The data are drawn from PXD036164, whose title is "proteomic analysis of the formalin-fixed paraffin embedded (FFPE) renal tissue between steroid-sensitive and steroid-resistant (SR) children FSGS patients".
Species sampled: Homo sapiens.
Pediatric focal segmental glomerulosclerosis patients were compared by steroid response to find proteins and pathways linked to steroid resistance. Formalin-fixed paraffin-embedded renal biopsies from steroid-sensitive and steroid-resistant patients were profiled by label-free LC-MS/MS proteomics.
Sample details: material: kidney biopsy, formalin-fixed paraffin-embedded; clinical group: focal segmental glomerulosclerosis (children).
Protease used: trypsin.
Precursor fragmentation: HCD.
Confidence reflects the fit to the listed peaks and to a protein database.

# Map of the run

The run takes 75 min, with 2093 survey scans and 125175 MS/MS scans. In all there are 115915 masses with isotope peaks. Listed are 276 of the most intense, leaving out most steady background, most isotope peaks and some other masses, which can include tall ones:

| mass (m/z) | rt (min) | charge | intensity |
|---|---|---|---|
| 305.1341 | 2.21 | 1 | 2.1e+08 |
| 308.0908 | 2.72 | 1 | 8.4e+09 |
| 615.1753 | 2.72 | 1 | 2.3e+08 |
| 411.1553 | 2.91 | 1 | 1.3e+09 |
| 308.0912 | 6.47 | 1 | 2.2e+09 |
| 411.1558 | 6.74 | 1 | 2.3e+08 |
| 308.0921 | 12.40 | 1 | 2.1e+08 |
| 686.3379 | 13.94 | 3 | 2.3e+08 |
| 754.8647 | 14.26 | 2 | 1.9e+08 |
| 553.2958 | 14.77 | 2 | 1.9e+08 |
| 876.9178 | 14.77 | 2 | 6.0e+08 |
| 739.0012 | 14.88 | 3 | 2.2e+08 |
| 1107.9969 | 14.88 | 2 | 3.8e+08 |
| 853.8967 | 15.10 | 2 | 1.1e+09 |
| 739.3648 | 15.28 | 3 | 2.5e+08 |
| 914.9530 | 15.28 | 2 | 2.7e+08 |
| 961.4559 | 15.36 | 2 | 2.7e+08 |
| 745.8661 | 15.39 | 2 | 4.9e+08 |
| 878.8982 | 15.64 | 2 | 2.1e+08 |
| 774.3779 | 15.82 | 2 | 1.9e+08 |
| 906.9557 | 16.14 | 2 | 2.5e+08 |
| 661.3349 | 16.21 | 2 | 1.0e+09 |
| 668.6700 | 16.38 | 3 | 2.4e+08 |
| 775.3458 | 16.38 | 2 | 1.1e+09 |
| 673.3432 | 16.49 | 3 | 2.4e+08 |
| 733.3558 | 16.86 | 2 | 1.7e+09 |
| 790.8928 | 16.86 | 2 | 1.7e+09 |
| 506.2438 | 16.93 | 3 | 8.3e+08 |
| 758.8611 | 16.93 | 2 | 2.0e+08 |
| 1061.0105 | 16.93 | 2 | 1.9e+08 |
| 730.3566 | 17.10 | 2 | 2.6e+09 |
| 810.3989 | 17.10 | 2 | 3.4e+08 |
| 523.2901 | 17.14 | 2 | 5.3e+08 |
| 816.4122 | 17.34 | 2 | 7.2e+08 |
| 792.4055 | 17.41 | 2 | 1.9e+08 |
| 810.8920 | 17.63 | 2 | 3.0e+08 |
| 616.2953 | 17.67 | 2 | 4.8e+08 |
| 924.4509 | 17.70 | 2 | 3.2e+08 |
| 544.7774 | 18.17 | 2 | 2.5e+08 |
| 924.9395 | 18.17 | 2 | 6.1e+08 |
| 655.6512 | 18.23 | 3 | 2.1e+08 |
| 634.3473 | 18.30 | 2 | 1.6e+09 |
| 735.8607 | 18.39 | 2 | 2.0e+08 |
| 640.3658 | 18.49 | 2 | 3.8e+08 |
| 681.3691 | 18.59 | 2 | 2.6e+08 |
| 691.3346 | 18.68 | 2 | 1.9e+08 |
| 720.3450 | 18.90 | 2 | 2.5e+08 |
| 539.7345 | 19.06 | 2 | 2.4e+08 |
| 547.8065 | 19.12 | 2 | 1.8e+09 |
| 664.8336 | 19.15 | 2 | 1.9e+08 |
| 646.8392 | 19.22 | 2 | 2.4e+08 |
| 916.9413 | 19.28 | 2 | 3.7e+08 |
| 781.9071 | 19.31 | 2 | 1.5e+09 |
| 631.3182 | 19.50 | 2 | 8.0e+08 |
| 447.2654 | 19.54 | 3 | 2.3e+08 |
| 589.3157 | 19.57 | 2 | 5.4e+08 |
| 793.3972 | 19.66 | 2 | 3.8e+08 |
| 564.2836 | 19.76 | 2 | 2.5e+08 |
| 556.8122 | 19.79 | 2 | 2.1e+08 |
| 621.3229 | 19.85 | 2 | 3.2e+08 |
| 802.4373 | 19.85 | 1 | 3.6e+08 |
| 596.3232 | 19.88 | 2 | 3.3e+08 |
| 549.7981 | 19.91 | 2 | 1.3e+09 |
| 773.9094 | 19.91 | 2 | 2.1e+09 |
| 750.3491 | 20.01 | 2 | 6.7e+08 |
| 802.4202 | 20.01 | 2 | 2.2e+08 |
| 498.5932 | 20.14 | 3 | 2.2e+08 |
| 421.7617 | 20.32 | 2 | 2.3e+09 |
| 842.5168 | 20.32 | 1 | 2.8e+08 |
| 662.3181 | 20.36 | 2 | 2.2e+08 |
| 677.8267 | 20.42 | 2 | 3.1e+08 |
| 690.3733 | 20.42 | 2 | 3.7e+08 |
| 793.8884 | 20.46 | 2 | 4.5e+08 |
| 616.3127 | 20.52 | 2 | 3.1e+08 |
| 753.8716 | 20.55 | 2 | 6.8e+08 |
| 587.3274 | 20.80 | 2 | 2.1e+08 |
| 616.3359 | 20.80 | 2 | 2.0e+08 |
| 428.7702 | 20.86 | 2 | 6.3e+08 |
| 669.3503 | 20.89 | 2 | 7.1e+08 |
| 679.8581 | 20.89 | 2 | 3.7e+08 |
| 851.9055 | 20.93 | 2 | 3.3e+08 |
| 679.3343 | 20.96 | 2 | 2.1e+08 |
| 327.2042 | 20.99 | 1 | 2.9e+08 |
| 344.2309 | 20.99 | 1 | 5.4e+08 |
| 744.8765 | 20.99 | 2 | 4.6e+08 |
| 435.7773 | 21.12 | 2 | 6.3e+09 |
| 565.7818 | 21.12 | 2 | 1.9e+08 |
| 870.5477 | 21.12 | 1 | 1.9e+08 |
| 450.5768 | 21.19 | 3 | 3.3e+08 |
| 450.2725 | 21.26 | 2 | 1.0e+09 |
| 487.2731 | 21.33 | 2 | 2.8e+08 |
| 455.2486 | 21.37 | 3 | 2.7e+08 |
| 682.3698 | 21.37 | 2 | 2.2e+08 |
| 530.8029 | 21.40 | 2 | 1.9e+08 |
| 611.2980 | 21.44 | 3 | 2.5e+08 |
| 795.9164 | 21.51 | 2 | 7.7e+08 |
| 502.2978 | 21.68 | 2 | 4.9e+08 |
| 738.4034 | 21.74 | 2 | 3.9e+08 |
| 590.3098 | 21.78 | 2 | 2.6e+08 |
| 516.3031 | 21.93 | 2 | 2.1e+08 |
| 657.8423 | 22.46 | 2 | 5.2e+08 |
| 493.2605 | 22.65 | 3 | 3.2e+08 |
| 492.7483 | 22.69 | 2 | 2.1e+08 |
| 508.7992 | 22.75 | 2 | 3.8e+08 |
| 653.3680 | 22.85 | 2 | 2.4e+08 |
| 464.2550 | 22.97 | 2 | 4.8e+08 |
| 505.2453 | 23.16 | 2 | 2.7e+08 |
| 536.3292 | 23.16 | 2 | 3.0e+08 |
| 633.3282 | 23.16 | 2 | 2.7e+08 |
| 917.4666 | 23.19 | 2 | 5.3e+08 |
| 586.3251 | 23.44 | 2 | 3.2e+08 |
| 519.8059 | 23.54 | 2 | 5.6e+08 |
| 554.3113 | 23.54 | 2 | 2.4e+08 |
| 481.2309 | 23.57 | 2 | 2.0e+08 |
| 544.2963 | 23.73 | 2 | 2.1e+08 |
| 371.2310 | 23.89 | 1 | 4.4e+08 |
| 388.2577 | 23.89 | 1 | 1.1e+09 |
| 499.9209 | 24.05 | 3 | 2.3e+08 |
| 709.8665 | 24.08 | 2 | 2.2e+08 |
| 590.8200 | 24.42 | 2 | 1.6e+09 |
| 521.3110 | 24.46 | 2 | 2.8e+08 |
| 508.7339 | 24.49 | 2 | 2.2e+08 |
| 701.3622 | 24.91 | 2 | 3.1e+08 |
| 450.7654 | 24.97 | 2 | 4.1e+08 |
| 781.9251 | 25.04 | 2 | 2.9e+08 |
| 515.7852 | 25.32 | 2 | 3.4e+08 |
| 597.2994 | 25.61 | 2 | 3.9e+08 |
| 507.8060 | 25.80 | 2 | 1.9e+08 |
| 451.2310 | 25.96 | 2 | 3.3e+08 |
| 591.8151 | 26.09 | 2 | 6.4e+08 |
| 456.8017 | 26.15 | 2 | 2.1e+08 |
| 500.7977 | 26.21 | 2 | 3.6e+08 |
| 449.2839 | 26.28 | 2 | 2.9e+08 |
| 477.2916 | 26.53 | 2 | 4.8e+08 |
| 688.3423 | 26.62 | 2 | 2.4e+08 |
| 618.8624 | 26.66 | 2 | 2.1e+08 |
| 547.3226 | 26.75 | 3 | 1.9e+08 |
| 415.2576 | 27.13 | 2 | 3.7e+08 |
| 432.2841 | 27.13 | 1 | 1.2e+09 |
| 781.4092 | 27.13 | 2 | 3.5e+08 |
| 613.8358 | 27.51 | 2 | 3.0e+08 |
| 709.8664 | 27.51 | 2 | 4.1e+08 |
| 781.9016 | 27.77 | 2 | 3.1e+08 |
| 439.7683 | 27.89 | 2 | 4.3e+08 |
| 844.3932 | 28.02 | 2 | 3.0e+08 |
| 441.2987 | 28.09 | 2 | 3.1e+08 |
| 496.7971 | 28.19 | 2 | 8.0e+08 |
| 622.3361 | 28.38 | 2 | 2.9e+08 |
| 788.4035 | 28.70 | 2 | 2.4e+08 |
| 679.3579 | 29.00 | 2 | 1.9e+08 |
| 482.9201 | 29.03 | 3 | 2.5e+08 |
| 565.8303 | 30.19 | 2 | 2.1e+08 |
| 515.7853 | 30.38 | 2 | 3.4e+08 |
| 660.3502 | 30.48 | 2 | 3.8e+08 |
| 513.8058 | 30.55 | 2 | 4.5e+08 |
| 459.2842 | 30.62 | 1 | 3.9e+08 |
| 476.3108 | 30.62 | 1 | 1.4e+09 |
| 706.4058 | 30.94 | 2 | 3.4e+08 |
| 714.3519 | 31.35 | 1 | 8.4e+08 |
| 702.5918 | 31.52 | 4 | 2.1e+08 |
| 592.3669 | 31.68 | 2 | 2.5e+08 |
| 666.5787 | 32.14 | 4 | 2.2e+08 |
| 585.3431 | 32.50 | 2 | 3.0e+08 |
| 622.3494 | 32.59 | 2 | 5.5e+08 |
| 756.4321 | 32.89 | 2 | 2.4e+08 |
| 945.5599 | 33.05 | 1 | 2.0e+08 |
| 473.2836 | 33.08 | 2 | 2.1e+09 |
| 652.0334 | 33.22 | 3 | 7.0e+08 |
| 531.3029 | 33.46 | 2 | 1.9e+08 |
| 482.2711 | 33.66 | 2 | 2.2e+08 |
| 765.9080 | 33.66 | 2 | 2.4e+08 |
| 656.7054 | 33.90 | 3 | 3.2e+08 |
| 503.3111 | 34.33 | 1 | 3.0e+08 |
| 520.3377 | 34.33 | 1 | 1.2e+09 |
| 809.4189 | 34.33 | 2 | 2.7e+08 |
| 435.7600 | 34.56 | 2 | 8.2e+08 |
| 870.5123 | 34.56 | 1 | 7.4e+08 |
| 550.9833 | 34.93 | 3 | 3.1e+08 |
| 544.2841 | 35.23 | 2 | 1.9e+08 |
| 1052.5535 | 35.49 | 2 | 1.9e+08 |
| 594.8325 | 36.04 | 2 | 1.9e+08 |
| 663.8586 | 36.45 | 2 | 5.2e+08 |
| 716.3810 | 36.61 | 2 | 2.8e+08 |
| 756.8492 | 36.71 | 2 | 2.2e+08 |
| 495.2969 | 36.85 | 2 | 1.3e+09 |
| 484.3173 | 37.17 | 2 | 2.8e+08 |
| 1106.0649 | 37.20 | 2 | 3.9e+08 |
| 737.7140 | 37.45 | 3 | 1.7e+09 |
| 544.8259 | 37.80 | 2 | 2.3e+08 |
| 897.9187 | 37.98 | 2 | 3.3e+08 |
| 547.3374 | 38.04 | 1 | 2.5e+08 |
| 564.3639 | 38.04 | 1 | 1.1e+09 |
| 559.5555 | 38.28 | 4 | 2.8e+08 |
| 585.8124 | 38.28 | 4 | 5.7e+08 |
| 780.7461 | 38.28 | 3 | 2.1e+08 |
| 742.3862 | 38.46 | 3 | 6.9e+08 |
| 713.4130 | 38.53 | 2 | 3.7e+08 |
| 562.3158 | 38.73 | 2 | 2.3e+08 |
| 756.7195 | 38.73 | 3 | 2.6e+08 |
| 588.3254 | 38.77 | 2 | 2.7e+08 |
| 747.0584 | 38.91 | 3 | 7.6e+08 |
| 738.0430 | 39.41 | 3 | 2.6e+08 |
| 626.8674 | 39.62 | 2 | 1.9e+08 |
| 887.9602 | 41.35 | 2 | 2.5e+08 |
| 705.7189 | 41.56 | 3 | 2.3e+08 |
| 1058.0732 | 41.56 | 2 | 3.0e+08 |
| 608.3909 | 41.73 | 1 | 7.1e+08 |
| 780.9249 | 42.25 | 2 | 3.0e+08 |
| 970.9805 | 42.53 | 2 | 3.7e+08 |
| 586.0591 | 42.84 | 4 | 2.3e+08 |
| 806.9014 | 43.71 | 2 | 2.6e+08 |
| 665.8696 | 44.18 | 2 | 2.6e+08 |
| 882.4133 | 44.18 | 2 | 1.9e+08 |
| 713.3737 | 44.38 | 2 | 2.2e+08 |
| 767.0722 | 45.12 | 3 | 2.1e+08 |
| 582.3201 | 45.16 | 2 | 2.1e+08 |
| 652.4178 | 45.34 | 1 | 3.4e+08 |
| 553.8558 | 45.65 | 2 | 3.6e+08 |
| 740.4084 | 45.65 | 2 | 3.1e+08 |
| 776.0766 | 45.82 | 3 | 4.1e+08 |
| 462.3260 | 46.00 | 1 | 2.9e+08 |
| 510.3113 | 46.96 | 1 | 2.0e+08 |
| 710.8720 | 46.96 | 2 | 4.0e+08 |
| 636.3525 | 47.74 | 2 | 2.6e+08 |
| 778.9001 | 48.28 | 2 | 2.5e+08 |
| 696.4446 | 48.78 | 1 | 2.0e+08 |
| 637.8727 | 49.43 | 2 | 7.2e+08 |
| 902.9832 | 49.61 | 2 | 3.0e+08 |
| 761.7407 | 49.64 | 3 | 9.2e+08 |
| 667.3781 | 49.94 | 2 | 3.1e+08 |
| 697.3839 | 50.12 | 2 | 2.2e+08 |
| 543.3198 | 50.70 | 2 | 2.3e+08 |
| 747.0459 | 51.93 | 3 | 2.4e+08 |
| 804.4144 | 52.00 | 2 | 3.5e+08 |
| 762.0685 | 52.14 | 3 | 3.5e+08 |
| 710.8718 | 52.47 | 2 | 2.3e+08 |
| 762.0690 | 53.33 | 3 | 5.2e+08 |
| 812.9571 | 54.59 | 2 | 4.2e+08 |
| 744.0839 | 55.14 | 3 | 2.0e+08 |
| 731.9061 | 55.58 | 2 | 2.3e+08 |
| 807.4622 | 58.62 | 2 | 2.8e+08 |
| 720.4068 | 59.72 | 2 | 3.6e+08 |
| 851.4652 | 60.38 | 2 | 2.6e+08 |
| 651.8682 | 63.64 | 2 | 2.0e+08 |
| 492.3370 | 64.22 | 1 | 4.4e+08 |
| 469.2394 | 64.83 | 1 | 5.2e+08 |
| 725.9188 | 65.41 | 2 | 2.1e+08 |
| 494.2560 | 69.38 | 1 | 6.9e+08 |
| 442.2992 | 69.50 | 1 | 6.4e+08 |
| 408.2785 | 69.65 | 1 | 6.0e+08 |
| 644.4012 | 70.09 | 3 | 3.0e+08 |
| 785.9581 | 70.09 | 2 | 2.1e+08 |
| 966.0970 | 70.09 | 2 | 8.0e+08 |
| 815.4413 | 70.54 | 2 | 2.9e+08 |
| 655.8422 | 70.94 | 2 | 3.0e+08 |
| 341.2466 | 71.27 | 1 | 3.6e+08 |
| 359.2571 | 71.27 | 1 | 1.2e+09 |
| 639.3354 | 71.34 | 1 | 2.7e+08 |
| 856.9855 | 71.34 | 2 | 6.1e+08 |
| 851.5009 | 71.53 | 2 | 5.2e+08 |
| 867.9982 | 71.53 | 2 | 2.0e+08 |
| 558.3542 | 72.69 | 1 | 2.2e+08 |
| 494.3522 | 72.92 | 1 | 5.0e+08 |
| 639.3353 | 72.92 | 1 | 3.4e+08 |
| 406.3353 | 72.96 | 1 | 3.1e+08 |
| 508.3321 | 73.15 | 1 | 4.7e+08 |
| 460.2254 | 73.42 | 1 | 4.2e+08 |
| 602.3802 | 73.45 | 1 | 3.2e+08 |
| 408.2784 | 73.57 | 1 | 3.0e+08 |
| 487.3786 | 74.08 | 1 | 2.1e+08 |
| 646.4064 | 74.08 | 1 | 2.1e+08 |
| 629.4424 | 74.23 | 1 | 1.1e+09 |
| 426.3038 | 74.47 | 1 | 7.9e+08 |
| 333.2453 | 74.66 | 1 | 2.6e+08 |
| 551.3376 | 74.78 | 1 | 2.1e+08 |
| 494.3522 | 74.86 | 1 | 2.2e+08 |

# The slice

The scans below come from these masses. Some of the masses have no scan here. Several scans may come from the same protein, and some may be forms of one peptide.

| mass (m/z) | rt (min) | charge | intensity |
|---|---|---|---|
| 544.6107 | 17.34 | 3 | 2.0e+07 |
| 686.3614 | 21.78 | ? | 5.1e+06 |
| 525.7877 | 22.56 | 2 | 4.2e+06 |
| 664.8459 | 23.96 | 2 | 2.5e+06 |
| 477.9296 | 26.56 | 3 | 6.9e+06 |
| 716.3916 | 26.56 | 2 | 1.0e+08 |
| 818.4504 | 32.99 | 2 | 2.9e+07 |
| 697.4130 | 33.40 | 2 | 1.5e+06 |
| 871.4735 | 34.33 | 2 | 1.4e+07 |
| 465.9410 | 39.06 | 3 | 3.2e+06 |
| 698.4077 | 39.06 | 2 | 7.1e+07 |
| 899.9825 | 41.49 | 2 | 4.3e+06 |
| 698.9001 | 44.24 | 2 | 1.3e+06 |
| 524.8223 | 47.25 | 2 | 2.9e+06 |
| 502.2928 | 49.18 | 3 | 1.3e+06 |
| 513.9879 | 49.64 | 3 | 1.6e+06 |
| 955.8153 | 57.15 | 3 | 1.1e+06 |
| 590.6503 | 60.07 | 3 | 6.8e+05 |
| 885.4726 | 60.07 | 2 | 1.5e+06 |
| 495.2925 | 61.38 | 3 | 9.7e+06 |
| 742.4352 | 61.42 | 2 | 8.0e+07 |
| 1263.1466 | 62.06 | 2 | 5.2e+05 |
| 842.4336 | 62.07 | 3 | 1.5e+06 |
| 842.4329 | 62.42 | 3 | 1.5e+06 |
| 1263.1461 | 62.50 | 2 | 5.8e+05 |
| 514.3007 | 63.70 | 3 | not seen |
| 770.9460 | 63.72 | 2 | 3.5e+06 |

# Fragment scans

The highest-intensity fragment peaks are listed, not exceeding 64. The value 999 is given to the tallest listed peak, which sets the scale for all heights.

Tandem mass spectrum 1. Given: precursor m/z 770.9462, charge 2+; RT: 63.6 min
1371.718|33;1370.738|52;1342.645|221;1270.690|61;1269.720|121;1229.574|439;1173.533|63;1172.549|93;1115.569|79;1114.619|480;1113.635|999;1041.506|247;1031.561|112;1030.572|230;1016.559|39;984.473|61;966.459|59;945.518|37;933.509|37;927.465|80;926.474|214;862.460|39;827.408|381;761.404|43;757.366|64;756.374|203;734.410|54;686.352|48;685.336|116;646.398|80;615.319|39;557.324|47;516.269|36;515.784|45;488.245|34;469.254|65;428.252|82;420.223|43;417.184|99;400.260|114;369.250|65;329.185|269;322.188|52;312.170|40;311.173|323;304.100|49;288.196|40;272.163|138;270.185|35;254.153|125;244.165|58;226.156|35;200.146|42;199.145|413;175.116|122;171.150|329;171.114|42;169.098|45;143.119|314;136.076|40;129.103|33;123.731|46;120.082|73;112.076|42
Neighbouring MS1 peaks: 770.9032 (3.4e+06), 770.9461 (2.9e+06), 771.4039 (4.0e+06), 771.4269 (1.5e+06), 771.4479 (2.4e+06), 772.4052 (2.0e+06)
Candidate: [+57.0215]-LTGVPAALDLITSGR (prob. 0.85)
What each peak is: a1 at 143.119, b1 at 171.114, y1 at 175.116, a2 at 244.165, b2-H2O at 254.153, b2 at 272.163, b3-H2O at 311.173, b3 at 329.185, a4 at 400.260, y4 at 420.223, b4 at 428.252, y5-NH3 at 516.269, y11^2 at 557.324, y6 at 646.398, y7 at 761.404, y9 at 945.518, y10 at 1016.559, y11 at 1113.635, y13 at 1269.720, y14 at 1370.738

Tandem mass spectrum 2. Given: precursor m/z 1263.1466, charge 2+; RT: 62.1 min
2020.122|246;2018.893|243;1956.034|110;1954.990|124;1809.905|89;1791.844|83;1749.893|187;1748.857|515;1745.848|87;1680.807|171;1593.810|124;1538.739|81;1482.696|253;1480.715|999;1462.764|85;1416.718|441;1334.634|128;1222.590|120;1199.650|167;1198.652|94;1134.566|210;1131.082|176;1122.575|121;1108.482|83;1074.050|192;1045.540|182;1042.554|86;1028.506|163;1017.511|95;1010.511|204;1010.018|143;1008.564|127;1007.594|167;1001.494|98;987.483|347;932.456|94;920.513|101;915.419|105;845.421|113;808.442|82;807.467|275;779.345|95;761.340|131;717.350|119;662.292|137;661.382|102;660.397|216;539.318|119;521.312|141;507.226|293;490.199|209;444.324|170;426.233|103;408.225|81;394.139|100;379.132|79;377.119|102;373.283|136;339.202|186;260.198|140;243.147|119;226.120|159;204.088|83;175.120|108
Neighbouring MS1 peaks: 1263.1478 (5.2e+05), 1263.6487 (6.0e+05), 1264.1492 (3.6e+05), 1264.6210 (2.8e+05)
Candidate: LC[+47.9847]NKPIQSLPNM[+15.9949]DSIFSEALLK (prob. 0.70) or LC[+47.9847]NKPIQSLP[+15.9949]NMDSIFSEALLK (prob. 0.15)
The site of the modification is ambiguous.
What each peak is for the first candidate: y2 at 260.198, int(PIQ) at 339.202, y3 at 373.283, b3 at 379.132, int(C[+47.9847]NK) at 394.139, y4 at 444.324, b4-NH3 at 490.199, b4 at 507.226, int(PIQSL) at 539.318, y6 at 660.397, b6 at 717.350, y7 at 807.467, b7 at 845.421, b8-NH3 at 915.419, b8 at 932.456, y9 at 1007.594, y18^2 at 1010.018, y18^2 isotope at 1010.511, b9-NH3 at 1028.506, b9 at 1045.540, y20-NH3^2 at 1122.575, y20^2 at 1131.082, y13 at 1480.715, y14 at 1593.810

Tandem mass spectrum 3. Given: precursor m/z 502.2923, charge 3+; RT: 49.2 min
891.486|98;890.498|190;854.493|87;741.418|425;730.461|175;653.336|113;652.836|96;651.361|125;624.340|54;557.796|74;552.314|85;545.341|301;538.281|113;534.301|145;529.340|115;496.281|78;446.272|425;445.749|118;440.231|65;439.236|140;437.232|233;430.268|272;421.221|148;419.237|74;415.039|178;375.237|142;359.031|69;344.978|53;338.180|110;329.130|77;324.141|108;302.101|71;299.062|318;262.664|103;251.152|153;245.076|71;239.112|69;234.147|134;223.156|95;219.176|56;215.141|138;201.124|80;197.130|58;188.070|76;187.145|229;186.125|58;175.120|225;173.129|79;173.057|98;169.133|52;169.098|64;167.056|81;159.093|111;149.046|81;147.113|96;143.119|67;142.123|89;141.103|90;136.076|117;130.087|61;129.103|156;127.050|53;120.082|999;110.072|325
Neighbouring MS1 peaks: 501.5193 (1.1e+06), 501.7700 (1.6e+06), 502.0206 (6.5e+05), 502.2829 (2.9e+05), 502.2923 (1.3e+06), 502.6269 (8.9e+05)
Candidate: ITLWHIPDVPVSK (prob. 0.99)
What each peak is: immonium H at 110.072, y1-H2O at 129.103, y1-NH3 at 130.087, y1 at 147.113, immonium W at 159.093, a2 at 187.145, b2-H2O at 197.130, b2 at 215.141, y2 at 234.147, y8-NH3^2 at 419.237, y4 at 430.268, int(LWH) at 437.232, y9^2 at 496.281, y5 at 529.340, int(TLWH) at 538.281, b5 at 651.361, y7 at 741.418, y8 at 854.493

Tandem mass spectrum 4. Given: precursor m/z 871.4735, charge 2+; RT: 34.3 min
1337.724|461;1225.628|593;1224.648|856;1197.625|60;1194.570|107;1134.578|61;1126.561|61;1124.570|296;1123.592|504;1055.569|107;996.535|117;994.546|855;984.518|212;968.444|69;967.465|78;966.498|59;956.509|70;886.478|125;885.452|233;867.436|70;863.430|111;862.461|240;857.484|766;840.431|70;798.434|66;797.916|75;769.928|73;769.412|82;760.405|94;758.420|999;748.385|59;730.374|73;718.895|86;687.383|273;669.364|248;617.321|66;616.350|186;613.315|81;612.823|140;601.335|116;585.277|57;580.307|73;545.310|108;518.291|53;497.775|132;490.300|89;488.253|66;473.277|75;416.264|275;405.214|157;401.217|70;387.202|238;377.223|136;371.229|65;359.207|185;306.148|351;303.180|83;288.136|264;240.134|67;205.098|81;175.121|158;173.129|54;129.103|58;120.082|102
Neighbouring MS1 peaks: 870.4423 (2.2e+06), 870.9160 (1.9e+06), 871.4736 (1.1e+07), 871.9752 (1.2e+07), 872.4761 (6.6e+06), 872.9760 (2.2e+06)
Candidate: FGTVLTEHVAAAELGAR (prob. 0.99)
What each peak is: immonium F at 120.082, y1 at 175.121, b2 at 205.098, b3-H2O at 288.136, y3 at 303.180, b3 at 306.148, int(GTVL) at 371.229, b4-H2O at 387.202, b4 at 405.214, y4 at 416.264, y10^2 at 497.775, b5 at 518.291, y5 at 545.310, b6-H2O at 601.335, y12^2 at 612.823, y6 at 616.350, y13^2 at 669.364, y7 at 687.383, y14^2 at 718.895, b7-H2O at 730.374, b7 at 748.385, y8 at 758.420, y15-H2O^2 at 760.405, y15^2 at 769.412, y16^2 at 797.916, y9 at 857.484, precursor-H2O^2 at 862.461, b8-H2O at 867.436, b8 at 885.452, b9-H2O at 966.498, b9 at 984.518, y10 at 994.546, b10 at 1055.569, y11 at 1123.592, b12 at 1197.625, y12 at 1224.648, y13 at 1337.724

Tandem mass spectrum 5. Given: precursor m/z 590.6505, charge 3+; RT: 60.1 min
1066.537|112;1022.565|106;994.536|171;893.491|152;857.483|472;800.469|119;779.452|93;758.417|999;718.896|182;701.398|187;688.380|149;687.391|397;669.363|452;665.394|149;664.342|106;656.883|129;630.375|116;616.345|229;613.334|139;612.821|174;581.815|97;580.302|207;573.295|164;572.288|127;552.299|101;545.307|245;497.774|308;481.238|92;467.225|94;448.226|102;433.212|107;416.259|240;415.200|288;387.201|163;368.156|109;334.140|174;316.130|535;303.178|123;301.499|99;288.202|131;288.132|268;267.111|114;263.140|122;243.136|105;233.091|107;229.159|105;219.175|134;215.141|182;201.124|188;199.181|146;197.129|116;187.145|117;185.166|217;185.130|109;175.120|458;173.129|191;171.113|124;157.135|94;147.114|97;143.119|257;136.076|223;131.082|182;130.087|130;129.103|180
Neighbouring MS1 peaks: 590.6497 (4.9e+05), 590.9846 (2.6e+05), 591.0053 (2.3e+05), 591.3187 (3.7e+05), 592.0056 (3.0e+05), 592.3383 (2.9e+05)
Compared with scan 4, the neutral mass is about 28.00 Da heavier. Recurring here: scan 4's y7, y8, y9, y10, y10^2, y12^2, y13^2 and y14^2. Shifted by that mass: that scan's b2 to 233.091, b3 to 334.140, b4 to 433.212.
Candidate: [+27.9949]-FGTVLTEHVAAAELGAR (prob. 0.90)
What each peak is: int(VA-CO) at 143.119, int(VA) at 171.113, int(TV-CO) at 173.129, y1 at 175.120, int(LT-CO) at 187.145, int(LT-H2O) at 197.129, int(TV) at 201.124, int(LT) at 215.141, b2 at 233.091, int(EL) at 243.136, int(EH) at 267.111, y3 at 303.178, b3-H2O at 316.130, b3 at 334.140, int(TEH) at 368.156, b4-H2O at 415.200, y4 at 416.259, b4 at 433.212, b8-H2O^2 at 448.226, int(TEHV) at 467.225, int(LTEH) at 481.238, y10^2 at 497.774, y5 at 545.307, y12^2 at 612.821, y6 at 616.345, y13^2 at 669.363, y7 at 687.391, y14^2 at 718.896, y8 at 758.417, y9 at 857.483, y10 at 994.536

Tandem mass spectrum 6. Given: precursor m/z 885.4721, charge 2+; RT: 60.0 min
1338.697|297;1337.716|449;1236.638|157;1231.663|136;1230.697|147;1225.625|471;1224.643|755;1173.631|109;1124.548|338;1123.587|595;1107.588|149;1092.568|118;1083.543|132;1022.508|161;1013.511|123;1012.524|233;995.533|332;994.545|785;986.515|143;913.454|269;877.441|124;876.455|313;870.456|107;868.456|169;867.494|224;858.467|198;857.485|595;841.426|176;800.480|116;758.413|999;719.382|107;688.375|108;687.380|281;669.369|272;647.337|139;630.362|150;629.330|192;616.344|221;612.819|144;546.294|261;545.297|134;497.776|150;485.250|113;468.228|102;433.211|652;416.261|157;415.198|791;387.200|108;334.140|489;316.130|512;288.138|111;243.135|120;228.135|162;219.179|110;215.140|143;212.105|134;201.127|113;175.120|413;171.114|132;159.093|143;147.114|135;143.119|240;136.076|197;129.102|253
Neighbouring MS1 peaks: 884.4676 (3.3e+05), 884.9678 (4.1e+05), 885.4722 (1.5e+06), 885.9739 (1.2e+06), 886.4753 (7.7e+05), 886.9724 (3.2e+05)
Same neutral mass as scan 5, in a different charge state and at about the same time. The peaks in common include that scan's y6, y7, y8, y9, y10, y10^2, y12^2 and y13^2.
Candidate: [+27.9949]-FGTVLTEHVAAAELGAR (prob. 0.85)
What each peak is: int(VA-CO) at 143.119, int(VA) at 171.114, y1 at 175.120, int(LT) at 215.140, int(EL) at 243.135, b3-H2O at 316.130, b3 at 334.140, b4-H2O at 415.198, y4 at 416.261, b4 at 433.211, y10^2 at 497.776, y5 at 545.297, b5 at 546.294, y12^2 at 612.819, y6 at 616.344, b6-H2O at 629.330, b6 at 647.337, y13^2 at 669.369, y7 at 687.380, y8 at 758.413, y9 at 857.485, precursor-H2O^2 at 876.455, b8 at 913.454, y10 at 994.545, b9 at 1012.524, b10 at 1083.543, y11 at 1123.587, y12 at 1224.643, b12 at 1225.625, y13 at 1337.716

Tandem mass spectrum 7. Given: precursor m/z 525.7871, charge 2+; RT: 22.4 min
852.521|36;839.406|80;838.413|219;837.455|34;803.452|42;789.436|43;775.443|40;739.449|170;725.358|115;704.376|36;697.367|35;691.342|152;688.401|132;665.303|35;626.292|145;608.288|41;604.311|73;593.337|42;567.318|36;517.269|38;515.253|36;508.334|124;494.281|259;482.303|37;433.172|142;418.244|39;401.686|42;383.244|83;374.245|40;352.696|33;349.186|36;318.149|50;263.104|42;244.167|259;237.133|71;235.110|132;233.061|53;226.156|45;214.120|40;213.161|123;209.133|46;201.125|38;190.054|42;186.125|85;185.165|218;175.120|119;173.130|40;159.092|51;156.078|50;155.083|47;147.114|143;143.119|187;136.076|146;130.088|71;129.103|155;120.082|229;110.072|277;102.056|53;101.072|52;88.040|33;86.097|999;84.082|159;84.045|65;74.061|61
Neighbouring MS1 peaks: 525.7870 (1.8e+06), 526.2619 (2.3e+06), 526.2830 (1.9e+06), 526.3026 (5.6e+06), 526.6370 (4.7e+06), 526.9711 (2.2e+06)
Candidate: VLFSGEVSGR (prob. 0.99)
What each peak is: immonium E-H2O at 84.045, immonium L/I at 86.097, immonium E at 102.056, immonium F at 120.082, y1 at 175.120, a2 at 185.165, b2 at 213.161, y4 at 418.244, precursor-NH3^2 at 517.269, y6 at 604.311, y7 at 691.342, y8 at 838.413

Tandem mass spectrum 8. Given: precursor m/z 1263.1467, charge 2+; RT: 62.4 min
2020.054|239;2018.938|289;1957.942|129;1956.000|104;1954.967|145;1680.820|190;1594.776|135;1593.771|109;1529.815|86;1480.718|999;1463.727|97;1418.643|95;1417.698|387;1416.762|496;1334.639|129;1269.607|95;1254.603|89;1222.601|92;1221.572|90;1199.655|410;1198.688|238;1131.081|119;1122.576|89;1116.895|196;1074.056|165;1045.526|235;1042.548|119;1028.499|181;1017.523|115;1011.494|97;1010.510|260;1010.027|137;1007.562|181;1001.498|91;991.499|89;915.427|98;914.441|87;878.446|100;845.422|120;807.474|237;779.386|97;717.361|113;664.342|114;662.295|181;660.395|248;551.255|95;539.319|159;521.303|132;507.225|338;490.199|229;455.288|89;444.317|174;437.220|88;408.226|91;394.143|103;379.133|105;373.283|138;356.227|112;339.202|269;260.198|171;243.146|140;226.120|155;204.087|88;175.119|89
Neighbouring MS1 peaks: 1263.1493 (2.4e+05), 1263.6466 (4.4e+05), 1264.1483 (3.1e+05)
Candidate: LC[+47.9847]NKPIQSLPNM[+15.9949]DSIFSEALLK (prob. 0.70) or LC[+47.9847]NKPIQSLP[+15.9949]NMDSIFSEALLK (prob. 0.15)
The site of the modification is ambiguous.
What each peak is for the first candidate: int(NK) at 243.146, y2 at 260.198, int(PIQ) at 339.202, y3 at 373.283, b3 at 379.133, y4 at 444.317, b4-NH3 at 490.199, b4 at 507.225, int(PIQSL) at 539.319, y6 at 660.395, b6 at 717.361, y7 at 807.474, b7 at 845.422, b8-H2O at 914.441, b8-NH3 at 915.427, y18-NH3^2 at 1001.498, y9 at 1007.562, y18^2 at 1010.027, b9-NH3 at 1028.499, b9 at 1045.526, y19^2 at 1074.056, y20-NH3^2 at 1122.576, y20^2 at 1131.081, precursor-NH3^2 at 1254.603, y13-NH3 at 1463.727, y13 at 1480.718, y14-CH4SO at 1529.815, y15 at 1680.820

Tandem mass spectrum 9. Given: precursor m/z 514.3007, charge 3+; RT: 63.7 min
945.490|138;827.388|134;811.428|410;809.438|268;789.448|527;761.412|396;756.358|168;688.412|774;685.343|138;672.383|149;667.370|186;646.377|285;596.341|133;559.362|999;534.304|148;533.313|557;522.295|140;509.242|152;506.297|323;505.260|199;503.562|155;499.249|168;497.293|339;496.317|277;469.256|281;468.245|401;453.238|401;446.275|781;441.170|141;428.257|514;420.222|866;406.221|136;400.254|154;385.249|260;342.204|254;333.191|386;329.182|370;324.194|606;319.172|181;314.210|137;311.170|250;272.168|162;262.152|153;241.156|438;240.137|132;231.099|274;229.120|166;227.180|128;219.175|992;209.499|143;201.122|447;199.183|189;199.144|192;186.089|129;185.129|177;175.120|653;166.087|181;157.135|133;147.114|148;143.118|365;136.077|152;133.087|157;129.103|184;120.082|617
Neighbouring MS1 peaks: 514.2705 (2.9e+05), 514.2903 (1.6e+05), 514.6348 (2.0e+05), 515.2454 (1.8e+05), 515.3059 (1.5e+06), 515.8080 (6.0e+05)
The same neutral mass as scan 1, in a different charge state and at about the same time. The peaks in common include that scan's b3, b4, y1, y4 and y7.
Candidate: [+57.0215]-LTGVPAALDLITSGR (prob. 0.75)
What each peak is: a1 at 143.118, y1 at 175.120, b3-H2O at 311.170, y3 at 319.172, b3 at 329.182, int(LDL) at 342.204, a4 at 400.254, y4 at 420.222, b4 at 428.257, int(PAALD) at 468.245, y5 at 533.313, b6 at 596.341, y6 at 646.377, b7 at 667.370, y7 at 761.412

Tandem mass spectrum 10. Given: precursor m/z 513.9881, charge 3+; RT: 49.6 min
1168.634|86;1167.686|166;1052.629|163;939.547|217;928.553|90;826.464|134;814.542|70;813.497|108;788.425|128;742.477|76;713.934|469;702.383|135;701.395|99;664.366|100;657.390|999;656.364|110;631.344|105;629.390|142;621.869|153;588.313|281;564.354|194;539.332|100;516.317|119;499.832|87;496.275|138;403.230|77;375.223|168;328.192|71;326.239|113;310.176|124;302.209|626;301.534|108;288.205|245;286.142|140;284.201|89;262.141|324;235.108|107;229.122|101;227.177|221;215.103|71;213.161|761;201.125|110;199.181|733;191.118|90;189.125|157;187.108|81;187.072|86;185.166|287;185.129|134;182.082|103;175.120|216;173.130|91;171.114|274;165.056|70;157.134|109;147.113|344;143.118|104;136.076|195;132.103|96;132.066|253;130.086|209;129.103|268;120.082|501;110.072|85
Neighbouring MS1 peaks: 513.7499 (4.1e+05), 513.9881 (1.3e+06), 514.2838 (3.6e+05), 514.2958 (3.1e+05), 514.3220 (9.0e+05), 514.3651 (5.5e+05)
Candidate: ILADEALK[+28.0313]LGILDK (prob. 0.85)
What each peak is: y1-H2O at 129.103, y1-NH3 at 130.086, y1 at 147.113, a2 at 199.181, b2 at 227.177, y2 at 262.141, y3 at 375.223, y9^2 at 499.832, y10^2 at 564.354, y11^2 at 621.869, y12^2 at 657.390, y13^2 at 713.934, y7 at 814.542, b10 at 1052.629

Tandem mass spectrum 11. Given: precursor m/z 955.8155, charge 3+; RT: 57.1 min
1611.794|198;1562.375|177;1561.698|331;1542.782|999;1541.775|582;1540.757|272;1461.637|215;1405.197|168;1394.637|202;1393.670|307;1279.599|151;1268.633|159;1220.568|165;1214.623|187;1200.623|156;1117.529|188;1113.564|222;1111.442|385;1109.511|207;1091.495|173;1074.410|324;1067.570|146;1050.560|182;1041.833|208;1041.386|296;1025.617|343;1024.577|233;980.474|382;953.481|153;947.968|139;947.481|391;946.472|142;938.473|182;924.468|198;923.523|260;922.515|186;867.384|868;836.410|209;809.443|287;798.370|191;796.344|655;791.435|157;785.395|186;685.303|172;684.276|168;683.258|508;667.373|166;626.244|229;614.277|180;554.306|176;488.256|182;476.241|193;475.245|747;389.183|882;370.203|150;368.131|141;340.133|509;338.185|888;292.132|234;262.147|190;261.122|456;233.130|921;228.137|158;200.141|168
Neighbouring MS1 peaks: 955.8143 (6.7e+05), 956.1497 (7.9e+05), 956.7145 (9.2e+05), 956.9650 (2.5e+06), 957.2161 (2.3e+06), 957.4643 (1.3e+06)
Candidate: NEKPVVAAIQGM[+15.9949]AFGGGLELALGC[+47.9847]HYR (prob. 0.90)
What each peak is: int(GGL) at 228.137, y2 at 338.185, y3 at 475.245, b11^2 at 554.306, y4 at 626.244, b6 at 667.373, y5 at 683.258, b16-NH3^2 at 785.395, b8-H2O at 791.435, y6 at 796.344, b8 at 809.443, y7 at 867.384, y8 at 980.474, y9-H2O at 1091.495, y9 at 1109.511, y11 at 1279.599, y13 at 1393.670, y14 at 1540.757, y15 at 1611.794

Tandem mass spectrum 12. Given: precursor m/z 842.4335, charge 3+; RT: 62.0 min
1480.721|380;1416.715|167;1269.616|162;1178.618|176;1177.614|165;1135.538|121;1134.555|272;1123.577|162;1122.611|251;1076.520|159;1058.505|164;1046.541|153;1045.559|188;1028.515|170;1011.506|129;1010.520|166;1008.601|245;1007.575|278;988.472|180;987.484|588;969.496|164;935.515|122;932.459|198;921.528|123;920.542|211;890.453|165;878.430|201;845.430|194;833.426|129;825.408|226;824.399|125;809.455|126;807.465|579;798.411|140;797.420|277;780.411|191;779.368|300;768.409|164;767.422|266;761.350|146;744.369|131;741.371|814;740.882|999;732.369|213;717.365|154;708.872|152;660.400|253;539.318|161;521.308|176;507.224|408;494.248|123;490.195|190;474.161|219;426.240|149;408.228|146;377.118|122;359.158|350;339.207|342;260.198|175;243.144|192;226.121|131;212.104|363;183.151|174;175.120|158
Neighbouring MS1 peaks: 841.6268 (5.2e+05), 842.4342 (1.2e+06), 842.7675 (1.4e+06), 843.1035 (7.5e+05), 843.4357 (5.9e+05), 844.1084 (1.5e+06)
Candidate: LC[+47.9847]NKPIQSLPNM[+15.9949]DSIFSEALLK (prob. 0.70) or LC[+47.9847]NKPIQSLP[+15.9949]NMDSIFSEALLK (prob. 0.10)
The site of the modification is ambiguous.
What each peak is for the first candidate: y2 at 260.198, int(PIQ) at 339.207, int(NM[+15.9949]D) at 377.118, int(PIQS) at 426.240, b4-NH3 at 490.195, b4 at 507.224, int(PIQSL) at 539.318, y6 at 660.400, y13-CH4SO^2 at 708.872, b6 at 717.365, y13-NH3^2 at 732.369, y13^2 at 740.882, y14^2 at 797.420, y7 at 807.465, b7 at 845.430, y8 at 920.542, b8 at 932.459, y9 at 1007.575, b9-NH3 at 1028.515, b9 at 1045.559, y10 at 1122.611, y11 at 1269.616, y13 at 1480.721

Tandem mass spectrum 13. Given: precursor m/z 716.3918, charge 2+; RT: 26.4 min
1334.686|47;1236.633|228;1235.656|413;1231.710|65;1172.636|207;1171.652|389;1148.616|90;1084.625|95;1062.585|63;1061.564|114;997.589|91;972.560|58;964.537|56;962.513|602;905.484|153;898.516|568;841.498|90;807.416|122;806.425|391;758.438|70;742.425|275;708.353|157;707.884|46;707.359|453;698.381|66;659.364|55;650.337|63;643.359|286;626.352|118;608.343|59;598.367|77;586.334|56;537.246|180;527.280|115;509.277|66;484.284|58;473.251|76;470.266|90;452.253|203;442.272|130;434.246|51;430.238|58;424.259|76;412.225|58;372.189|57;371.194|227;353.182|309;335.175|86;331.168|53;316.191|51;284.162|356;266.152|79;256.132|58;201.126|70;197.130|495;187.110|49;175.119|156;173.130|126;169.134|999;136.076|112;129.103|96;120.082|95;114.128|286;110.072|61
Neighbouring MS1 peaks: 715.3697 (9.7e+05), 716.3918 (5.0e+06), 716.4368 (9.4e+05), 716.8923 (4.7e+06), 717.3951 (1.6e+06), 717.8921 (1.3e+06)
Candidate: PVSSVGVVGLGTM[+15.9949]GR (prob. 0.99)
What each peak is: a2 at 169.134, y1 at 175.119, int(VS) at 187.110, b2 at 197.130, b3-H2O at 266.152, b3 at 284.162, b4-H2O at 353.182, b4 at 371.194, b5-H2O at 452.253, b5 at 470.266, y10-NH3^2 at 473.251, b6-H2O at 509.277, b6 at 527.280, y5 at 537.246, y6-CH4SO at 586.334, b7-H2O at 608.343, b7 at 626.352, y7-CH4SO at 643.359, y6 at 650.337, y7 at 707.359, precursor-NH3^2 at 707.884, y8-CH4SO at 742.425, y8 at 806.425, y9-CH4SO at 841.498, y10-CH4SO at 898.516, y9 at 905.484, y10 at 962.513, y11-CH4SO at 997.589, y11 at 1061.564, y12 at 1148.616, y13-CH4SO at 1171.652, y13 at 1235.656

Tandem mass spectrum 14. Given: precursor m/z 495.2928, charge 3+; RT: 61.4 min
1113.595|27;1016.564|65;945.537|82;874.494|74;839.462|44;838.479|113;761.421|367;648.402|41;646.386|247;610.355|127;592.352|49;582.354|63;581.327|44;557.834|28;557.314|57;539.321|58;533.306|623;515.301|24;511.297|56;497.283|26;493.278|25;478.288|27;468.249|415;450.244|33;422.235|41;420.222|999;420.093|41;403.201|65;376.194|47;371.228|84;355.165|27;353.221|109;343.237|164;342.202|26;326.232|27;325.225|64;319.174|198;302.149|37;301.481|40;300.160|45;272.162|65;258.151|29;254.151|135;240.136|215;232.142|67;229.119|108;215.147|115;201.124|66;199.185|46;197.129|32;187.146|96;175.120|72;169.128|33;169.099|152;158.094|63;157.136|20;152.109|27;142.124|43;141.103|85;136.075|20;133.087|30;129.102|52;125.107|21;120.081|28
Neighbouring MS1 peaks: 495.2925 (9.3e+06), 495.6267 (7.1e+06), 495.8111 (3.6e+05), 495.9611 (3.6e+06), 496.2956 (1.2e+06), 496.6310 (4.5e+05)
Against scan 1, the neutral mass is about 57.02 Da lighter. Recurring here: scan 1's y1, y4, y6, y7, y9, y10 and y11^2. Moved by the same mass: scan 1's b3 to 272.162, b4 to 371.228.
Candidate: LTGVPAALDLITSGR (prob. 0.99)
What each peak is: int(PA-CO) at 141.103, y1-NH3 at 158.094, int(PA) at 169.099, y1 at 175.120, a2 at 187.146, b2-H2O at 197.129, int(LD-CO) at 201.124, int(LD) at 229.119, y2 at 232.142, int(PAA) at 240.136, b3-H2O at 254.151, y5-H2O^2 at 258.151, b3 at 272.162, y3-NH3 at 302.149, y3 at 319.174, int(LDL) at 342.202, a4 at 343.237, b4-H2O at 353.221, b4 at 371.228, y4-NH3 at 403.201, y4 at 420.222, int(PAALD) at 468.249, y5-H2O at 515.301, y5 at 533.306, b6 at 539.321, y11^2 at 557.314, int(PAALDL) at 581.327, b7-H2O at 592.352, b7 at 610.355, y6 at 646.386, y7 at 761.421, b9 at 838.479, y8 at 874.494, y9 at 945.537, y10 at 1016.564

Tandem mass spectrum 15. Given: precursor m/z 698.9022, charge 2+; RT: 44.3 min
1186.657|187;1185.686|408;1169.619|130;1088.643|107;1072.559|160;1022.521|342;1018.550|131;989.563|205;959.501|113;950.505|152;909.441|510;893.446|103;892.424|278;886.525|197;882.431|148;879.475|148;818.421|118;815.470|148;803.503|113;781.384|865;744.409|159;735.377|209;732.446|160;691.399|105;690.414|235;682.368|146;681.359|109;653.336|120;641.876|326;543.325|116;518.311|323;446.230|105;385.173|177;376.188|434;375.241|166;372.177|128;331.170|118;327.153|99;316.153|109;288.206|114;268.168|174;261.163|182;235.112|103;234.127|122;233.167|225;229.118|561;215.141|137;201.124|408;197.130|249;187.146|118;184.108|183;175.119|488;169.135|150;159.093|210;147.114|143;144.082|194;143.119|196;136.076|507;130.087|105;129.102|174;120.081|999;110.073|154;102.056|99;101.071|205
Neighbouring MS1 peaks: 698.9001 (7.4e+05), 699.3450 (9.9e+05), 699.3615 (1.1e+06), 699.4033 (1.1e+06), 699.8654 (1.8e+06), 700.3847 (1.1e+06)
Candidate: NPPVN[+0.9840]AISTTLLR (prob. 0.98)
What each peak is: y1 at 175.119, a2 at 184.108, y2 at 288.206, y12^2 at 641.876, y6 at 690.414, y7 at 803.503, y9 at 989.563, y10 at 1088.643, y11 at 1185.686

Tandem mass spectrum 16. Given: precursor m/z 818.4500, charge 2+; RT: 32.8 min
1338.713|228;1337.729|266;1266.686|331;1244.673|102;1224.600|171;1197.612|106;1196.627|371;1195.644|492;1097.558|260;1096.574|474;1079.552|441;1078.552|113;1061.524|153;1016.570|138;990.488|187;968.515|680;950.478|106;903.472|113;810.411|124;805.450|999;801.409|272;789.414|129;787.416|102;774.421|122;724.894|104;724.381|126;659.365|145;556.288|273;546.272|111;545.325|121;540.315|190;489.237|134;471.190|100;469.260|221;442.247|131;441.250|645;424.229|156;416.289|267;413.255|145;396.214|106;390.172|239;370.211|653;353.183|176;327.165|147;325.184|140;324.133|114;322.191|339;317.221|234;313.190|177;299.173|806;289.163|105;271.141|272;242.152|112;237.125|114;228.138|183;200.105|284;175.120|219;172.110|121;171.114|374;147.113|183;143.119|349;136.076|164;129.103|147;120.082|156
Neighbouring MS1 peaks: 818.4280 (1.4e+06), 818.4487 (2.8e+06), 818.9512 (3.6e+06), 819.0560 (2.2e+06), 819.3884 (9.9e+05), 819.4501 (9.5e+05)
Candidate: AVQAAVQYPYEVGIK (prob. 0.99)
What each peak is: y1-H2O at 129.103, immonium Y at 136.076, a2 at 143.119, y1 at 147.113, b2 at 171.114, int(QA-CO) at 172.110, int(QA) at 200.105, int(AAV) at 242.152, int(QAA) at 271.141, b3 at 299.173, y3 at 317.221, b4-NH3 at 353.183, b4 at 370.211, int(PYE) at 390.172, a5 at 413.255, y4 at 416.289, b5 at 441.250, int(PYEV) at 489.237, b6 at 540.315, y5 at 545.325, y13-H2O^2 at 724.381, y14-NH3^2 at 774.421, y7 at 805.450, y8 at 968.515, y9-H2O at 1078.552, y9-NH3 at 1079.552, y9 at 1096.574, y10 at 1195.644, y11 at 1266.686, y12 at 1337.729

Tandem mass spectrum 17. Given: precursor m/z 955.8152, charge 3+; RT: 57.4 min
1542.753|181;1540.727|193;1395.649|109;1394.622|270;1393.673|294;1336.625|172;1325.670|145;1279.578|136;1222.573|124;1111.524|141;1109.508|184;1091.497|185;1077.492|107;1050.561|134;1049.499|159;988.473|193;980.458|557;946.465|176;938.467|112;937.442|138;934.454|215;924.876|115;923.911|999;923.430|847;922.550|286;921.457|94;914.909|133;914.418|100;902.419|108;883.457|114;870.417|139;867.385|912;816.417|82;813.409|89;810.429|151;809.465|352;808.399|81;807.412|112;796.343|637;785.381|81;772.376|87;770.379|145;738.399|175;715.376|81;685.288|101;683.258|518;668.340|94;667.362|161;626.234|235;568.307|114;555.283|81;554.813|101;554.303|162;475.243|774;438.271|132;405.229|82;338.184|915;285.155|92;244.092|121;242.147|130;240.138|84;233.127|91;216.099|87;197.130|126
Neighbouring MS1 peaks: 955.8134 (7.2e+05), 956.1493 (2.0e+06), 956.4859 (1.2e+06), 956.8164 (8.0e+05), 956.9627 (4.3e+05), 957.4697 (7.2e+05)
Same precursor as scan 11 and at about the same time. Recurring here: that scan's y4, y5, y6, y7, y8, y9, y13 and y14.
Candidate: NEKPVVAAIQGM[+15.9949]AFGGGLELALGC[+47.9847]HYR (prob. 0.90)
What each peak is: int(PV) at 197.130, a2 at 216.099, b2 at 244.092, int(GGGL) at 285.155, y2 at 338.184, b8^2 at 405.229, int(PVVAA) at 438.271, y3 at 475.243, b11^2 at 554.303, b5 at 568.307, y4 at 626.234, y5 at 683.258, b16-NH3^2 at 785.381, y6 at 796.343, b8 at 809.465, b17-H2O^2 at 813.409, y7 at 867.385, b9 at 922.550, b19-H2O^2 at 934.454, y8 at 980.458, y9-H2O at 1091.497, y9 at 1109.508, y10 at 1222.573, b13 at 1325.670, y12 at 1336.625, y13 at 1393.673, y14 at 1540.727

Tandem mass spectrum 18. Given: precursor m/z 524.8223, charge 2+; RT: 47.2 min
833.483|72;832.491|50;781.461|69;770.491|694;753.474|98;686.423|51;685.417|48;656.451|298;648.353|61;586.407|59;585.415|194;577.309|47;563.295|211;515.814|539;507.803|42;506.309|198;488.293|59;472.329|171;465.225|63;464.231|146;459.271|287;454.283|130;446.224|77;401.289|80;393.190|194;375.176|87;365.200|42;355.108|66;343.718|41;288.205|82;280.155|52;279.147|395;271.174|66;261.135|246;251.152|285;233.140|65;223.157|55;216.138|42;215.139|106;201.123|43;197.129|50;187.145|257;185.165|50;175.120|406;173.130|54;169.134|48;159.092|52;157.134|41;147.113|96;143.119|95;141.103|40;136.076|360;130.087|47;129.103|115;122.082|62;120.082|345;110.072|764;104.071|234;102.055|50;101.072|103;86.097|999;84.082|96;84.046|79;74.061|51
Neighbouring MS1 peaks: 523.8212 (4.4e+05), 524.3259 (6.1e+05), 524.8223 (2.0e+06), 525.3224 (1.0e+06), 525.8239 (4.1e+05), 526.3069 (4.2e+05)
Candidate: [+27.9949]-LHNALALIR (prob. 0.85)
What each peak is: immonium L/I at 86.097, immonium H at 110.072, y1 at 175.120, a2 at 251.152, b2-H2O at 261.135, y2-NH3 at 271.174, b2 at 279.147, b5-H2O^2 at 280.155, y2 at 288.205, a3 at 365.200, b3-H2O at 375.176, b3 at 393.190, y3 at 401.289, b4-H2O at 446.224, y8^2 at 454.283, b4 at 464.231, y4 at 472.329, precursor-H2O^2 at 515.814, b5 at 577.309, y5 at 585.415, b6 at 648.353, y6 at 656.451, y7-NH3 at 753.474, y7 at 770.491

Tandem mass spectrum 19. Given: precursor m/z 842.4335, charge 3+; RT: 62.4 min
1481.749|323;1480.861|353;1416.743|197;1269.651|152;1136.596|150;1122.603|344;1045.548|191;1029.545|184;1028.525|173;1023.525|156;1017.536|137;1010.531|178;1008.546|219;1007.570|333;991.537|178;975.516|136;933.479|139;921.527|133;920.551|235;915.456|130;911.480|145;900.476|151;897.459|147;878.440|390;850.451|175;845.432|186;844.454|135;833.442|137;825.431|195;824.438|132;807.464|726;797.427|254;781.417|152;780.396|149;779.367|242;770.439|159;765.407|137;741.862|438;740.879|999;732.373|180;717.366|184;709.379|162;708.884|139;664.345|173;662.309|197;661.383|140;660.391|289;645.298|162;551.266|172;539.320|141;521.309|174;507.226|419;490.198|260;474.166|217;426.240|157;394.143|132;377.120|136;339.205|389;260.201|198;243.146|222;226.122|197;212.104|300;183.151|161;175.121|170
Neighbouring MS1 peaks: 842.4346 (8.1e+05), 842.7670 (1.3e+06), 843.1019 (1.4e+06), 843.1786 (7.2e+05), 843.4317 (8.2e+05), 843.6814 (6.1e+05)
Candidate: LC[+47.9847]NKPIQSLPNM[+15.9949]DSIFSEALLK (prob. 0.75)
What each peak is: y2 at 260.201, int(PIQ) at 339.205, int(C[+47.9847]NK) at 394.143, int(PIQS) at 426.240, int(PNM[+15.9949]D) at 474.166, b4-NH3 at 490.198, b4 at 507.226, int(PIQSL) at 539.320, y6 at 660.391, b6 at 717.366, y13-NH3^2 at 732.373, y13^2 at 740.879, y14^2 at 797.427, y7 at 807.464, b7 at 845.432, y8 at 920.551, y9 at 1007.570, b9-NH3 at 1028.525, b9 at 1045.548, y10 at 1122.603, y11 at 1269.651, y13-CH4SO at 1416.743

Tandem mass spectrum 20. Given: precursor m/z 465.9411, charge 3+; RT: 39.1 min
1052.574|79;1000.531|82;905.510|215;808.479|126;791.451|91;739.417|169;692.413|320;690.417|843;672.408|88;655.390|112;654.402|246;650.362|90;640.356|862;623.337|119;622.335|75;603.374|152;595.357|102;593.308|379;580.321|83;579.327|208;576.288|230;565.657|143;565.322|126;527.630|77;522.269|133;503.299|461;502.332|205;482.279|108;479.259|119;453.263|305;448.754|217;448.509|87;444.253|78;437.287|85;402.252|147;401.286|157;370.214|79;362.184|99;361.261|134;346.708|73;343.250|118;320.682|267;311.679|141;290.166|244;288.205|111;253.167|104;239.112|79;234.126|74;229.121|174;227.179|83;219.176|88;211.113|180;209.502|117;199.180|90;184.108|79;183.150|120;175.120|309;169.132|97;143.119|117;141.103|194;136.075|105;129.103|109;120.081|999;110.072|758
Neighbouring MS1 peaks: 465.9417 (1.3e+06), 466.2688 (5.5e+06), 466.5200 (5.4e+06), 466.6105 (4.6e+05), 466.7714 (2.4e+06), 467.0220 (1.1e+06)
Compared with scan 15, the neutral mass is about 0.99 Da lighter. Recurring here: scan 15's y1, y2 and y6.
Candidate: NPPVNAISTTLLR (prob. 0.99)
What each peak is: y1 at 175.120, a2 at 184.108, y2 at 288.205, y3 at 401.286, y7^2 at 402.252, y4 at 502.332, b5 at 522.269, b6-NH3 at 576.288, b6 at 593.308, y5 at 603.374, y6-H2O at 672.408, y6 at 690.417
Probably co-isolated: APIRPDIVNFVHTNLR (4+, m/z 466.27): y4 at 503.299, y5 at 640.356, b6 at 650.362, y8 at 1000.531

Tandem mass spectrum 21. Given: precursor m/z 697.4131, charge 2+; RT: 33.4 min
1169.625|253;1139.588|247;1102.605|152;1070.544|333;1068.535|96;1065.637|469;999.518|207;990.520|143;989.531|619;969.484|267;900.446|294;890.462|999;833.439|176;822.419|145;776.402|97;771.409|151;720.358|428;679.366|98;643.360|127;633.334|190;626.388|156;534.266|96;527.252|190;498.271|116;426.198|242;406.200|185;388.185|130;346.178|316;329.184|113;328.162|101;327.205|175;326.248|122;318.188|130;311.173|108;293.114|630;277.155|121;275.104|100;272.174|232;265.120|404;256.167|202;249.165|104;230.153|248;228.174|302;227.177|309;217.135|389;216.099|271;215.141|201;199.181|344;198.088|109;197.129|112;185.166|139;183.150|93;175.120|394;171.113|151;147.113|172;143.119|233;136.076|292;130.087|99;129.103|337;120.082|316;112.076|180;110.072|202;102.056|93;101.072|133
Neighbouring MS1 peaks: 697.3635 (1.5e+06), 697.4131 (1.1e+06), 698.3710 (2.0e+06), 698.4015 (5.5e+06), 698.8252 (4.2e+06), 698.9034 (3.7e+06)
Candidate: NTLPLQTPVSPVK (prob. 0.90)
What each peak is: immonium Q at 101.072, y1-H2O at 129.103, y1-NH3 at 130.087, y1 at 147.113, b2-H2O at 198.088, b2 at 216.099, y2-H2O at 228.174, b3-H2O at 311.173, b3 at 329.184, y6 at 626.388, y10 at 1065.637
Probably co-isolated: EYIVGLSVETER (2+, m/z 697.87): y1 at 175.120, b2 at 293.114, b3 at 406.200, y6 at 720.358, y7 at 833.439, y8 at 890.462, y9 at 989.531, b9 at 990.520

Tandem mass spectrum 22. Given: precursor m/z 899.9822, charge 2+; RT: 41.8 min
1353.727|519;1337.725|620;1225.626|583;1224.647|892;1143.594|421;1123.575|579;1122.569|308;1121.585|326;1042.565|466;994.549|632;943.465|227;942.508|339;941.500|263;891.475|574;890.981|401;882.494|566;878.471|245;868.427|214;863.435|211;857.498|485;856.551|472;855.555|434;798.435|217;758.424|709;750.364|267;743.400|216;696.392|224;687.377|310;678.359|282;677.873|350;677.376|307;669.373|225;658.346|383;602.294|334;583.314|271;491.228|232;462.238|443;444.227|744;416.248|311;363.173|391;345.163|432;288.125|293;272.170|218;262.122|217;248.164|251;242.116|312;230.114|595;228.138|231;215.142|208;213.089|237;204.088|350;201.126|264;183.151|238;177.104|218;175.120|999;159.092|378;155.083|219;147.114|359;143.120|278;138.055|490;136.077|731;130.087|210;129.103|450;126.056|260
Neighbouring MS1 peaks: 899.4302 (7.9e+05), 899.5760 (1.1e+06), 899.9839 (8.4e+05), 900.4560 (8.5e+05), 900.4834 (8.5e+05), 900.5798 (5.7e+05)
Compared with scan 4, this peptide measures about 57.02 Da heavier. Recurring here: scan 4's y7, y8, y9, y10, y11, y12, y13 and y13^2. Shifted by that mass: scan 4's b2 to 262.122, b3 to 363.173, b4 to 462.238.
Candidate: [+57.0215]-FGTVLTEHVAAAELGAR (prob. 0.70)
What each peak is: y1 at 175.120, a1 at 177.104, b2 at 262.122, b3-H2O at 345.163, b3 at 363.173, b4-H2O at 444.227, b4 at 462.238, b11-H2O^2 at 583.314, y13^2 at 669.373, y7 at 687.377, y8 at 758.424, y9 at 857.498, precursor-H2O^2 at 890.981, precursor-NH3^2 at 891.475, y10 at 994.549, y11 at 1123.575, y12 at 1224.647, y13 at 1337.725

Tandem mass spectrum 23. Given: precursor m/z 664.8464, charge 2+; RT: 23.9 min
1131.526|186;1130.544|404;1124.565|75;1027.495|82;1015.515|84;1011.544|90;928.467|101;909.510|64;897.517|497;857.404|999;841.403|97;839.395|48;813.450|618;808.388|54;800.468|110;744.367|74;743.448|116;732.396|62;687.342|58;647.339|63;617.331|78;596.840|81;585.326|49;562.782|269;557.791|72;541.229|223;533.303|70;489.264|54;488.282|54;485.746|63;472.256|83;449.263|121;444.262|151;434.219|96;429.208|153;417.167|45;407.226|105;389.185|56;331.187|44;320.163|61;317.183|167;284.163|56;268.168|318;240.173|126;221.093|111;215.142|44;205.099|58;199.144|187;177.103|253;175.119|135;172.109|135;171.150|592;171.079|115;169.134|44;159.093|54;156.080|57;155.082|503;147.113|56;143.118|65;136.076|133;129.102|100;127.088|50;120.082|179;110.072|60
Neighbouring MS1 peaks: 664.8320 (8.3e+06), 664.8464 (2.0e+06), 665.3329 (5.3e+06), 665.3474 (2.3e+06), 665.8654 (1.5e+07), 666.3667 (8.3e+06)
Candidate: VVN[+0.9840]SDPVEEAIR (prob. 0.99)
What each peak is: a2 at 171.150, y1 at 175.119, b2 at 199.144, y7^2 at 407.226, y4 at 488.282, y5 at 617.331, y7 at 813.450, b8 at 841.403, y8 at 928.467, y9 at 1015.515, y10 at 1130.544

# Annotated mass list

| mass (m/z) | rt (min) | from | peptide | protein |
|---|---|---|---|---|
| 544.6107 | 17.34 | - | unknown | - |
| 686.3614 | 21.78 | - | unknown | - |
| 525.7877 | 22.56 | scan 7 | VLFSGEVSGR | WDR72 |
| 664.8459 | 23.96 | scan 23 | VVN[+0.9840]SDPVEEAIR | EHHADH |
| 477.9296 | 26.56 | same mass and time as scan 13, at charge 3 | PVSSVGVVGLGTM[+15.9949]GR | EHHADH |
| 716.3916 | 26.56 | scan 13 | PVSSVGVVGLGTM[+15.9949]GR | EHHADH |
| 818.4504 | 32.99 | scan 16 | AVQAAVQYPYEVGIK | EHHADH |
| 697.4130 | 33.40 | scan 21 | NTLPLQTPVSPVK | WDR72 |
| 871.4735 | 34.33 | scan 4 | FGTVLTEHVAAAELGAR | DNPH1 |
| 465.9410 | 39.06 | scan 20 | NPPVNAISTTLLR | EHHADH |
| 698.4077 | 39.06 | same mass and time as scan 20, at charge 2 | NPPVNAISTTLLR | EHHADH |
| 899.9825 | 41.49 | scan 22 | [+57.0215]-FGTVLTEHVAAAELGAR (uncertain) | DNPH1, if the peptide is right |
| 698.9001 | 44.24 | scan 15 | NPPVN[+0.9840]AISTTLLR | EHHADH |
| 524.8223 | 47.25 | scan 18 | [+27.9949]-LHNALALIR | EHHADH |
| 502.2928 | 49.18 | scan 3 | ITLWHIPDVPVSK | WDR72 |
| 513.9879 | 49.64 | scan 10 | ILADEALK[+28.0313]LGILDK | EHHADH |
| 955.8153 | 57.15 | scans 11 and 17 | NEKPVVAAIQGM[+15.9949]AFGGGLELALGC[+47.9847]HYR | EHHADH |
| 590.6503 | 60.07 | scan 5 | [+27.9949]-FGTVLTEHVAAAELGAR | DNPH1 |
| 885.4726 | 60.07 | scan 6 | [+27.9949]-FGTVLTEHVAAAELGAR | DNPH1 |
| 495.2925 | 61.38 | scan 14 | LTGVPAALDLITSGR | EHHADH |
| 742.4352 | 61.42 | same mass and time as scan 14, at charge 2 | LTGVPAALDLITSGR | EHHADH |
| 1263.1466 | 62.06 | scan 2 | LC[+47.9847]NKPIQSLPNM[+15.9949]DSIFSEALLK (site uncertain) | EHHADH |
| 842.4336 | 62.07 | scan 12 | LC[+47.9847]NKPIQSLPNM[+15.9949]DSIFSEALLK (uncertain) | EHHADH, if the peptide is right |
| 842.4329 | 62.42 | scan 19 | LC[+47.9847]NKPIQSLPNM[+15.9949]DSIFSEALLK (uncertain) | EHHADH, if the peptide is right |
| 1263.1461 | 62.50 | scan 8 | LC[+47.9847]NKPIQSLPNM[+15.9949]DSIFSEALLK (site uncertain) | EHHADH |
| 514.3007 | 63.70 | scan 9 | [+57.0215]-LTGVPAALDLITSGR (uncertain) | EHHADH, if the peptide is right |
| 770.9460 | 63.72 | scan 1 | [+57.0215]-LTGVPAALDLITSGR | EHHADH |

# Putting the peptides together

- Scans 1, 2, 8, 10, 11, 13, 14, 15, 16, 17, 18, 20 and 23: 9 peptides of Peroxisomal bifunctional enzyme (EHHADH, Q08426). These scans cover residues 7-15, 18-30, 86-112, 142-156, 158-183, 198-219, 236-250 and 296-310 of its 723 residues. Scans 9, 12 and 19 may belong here too.
- Scans 3, 7 and 21: 3 peptides of WD repeat-containing protein 72 (WDR72, Q3MJ13). These scans cover residues 339-361 and 1044-1056 of its 1102 residues.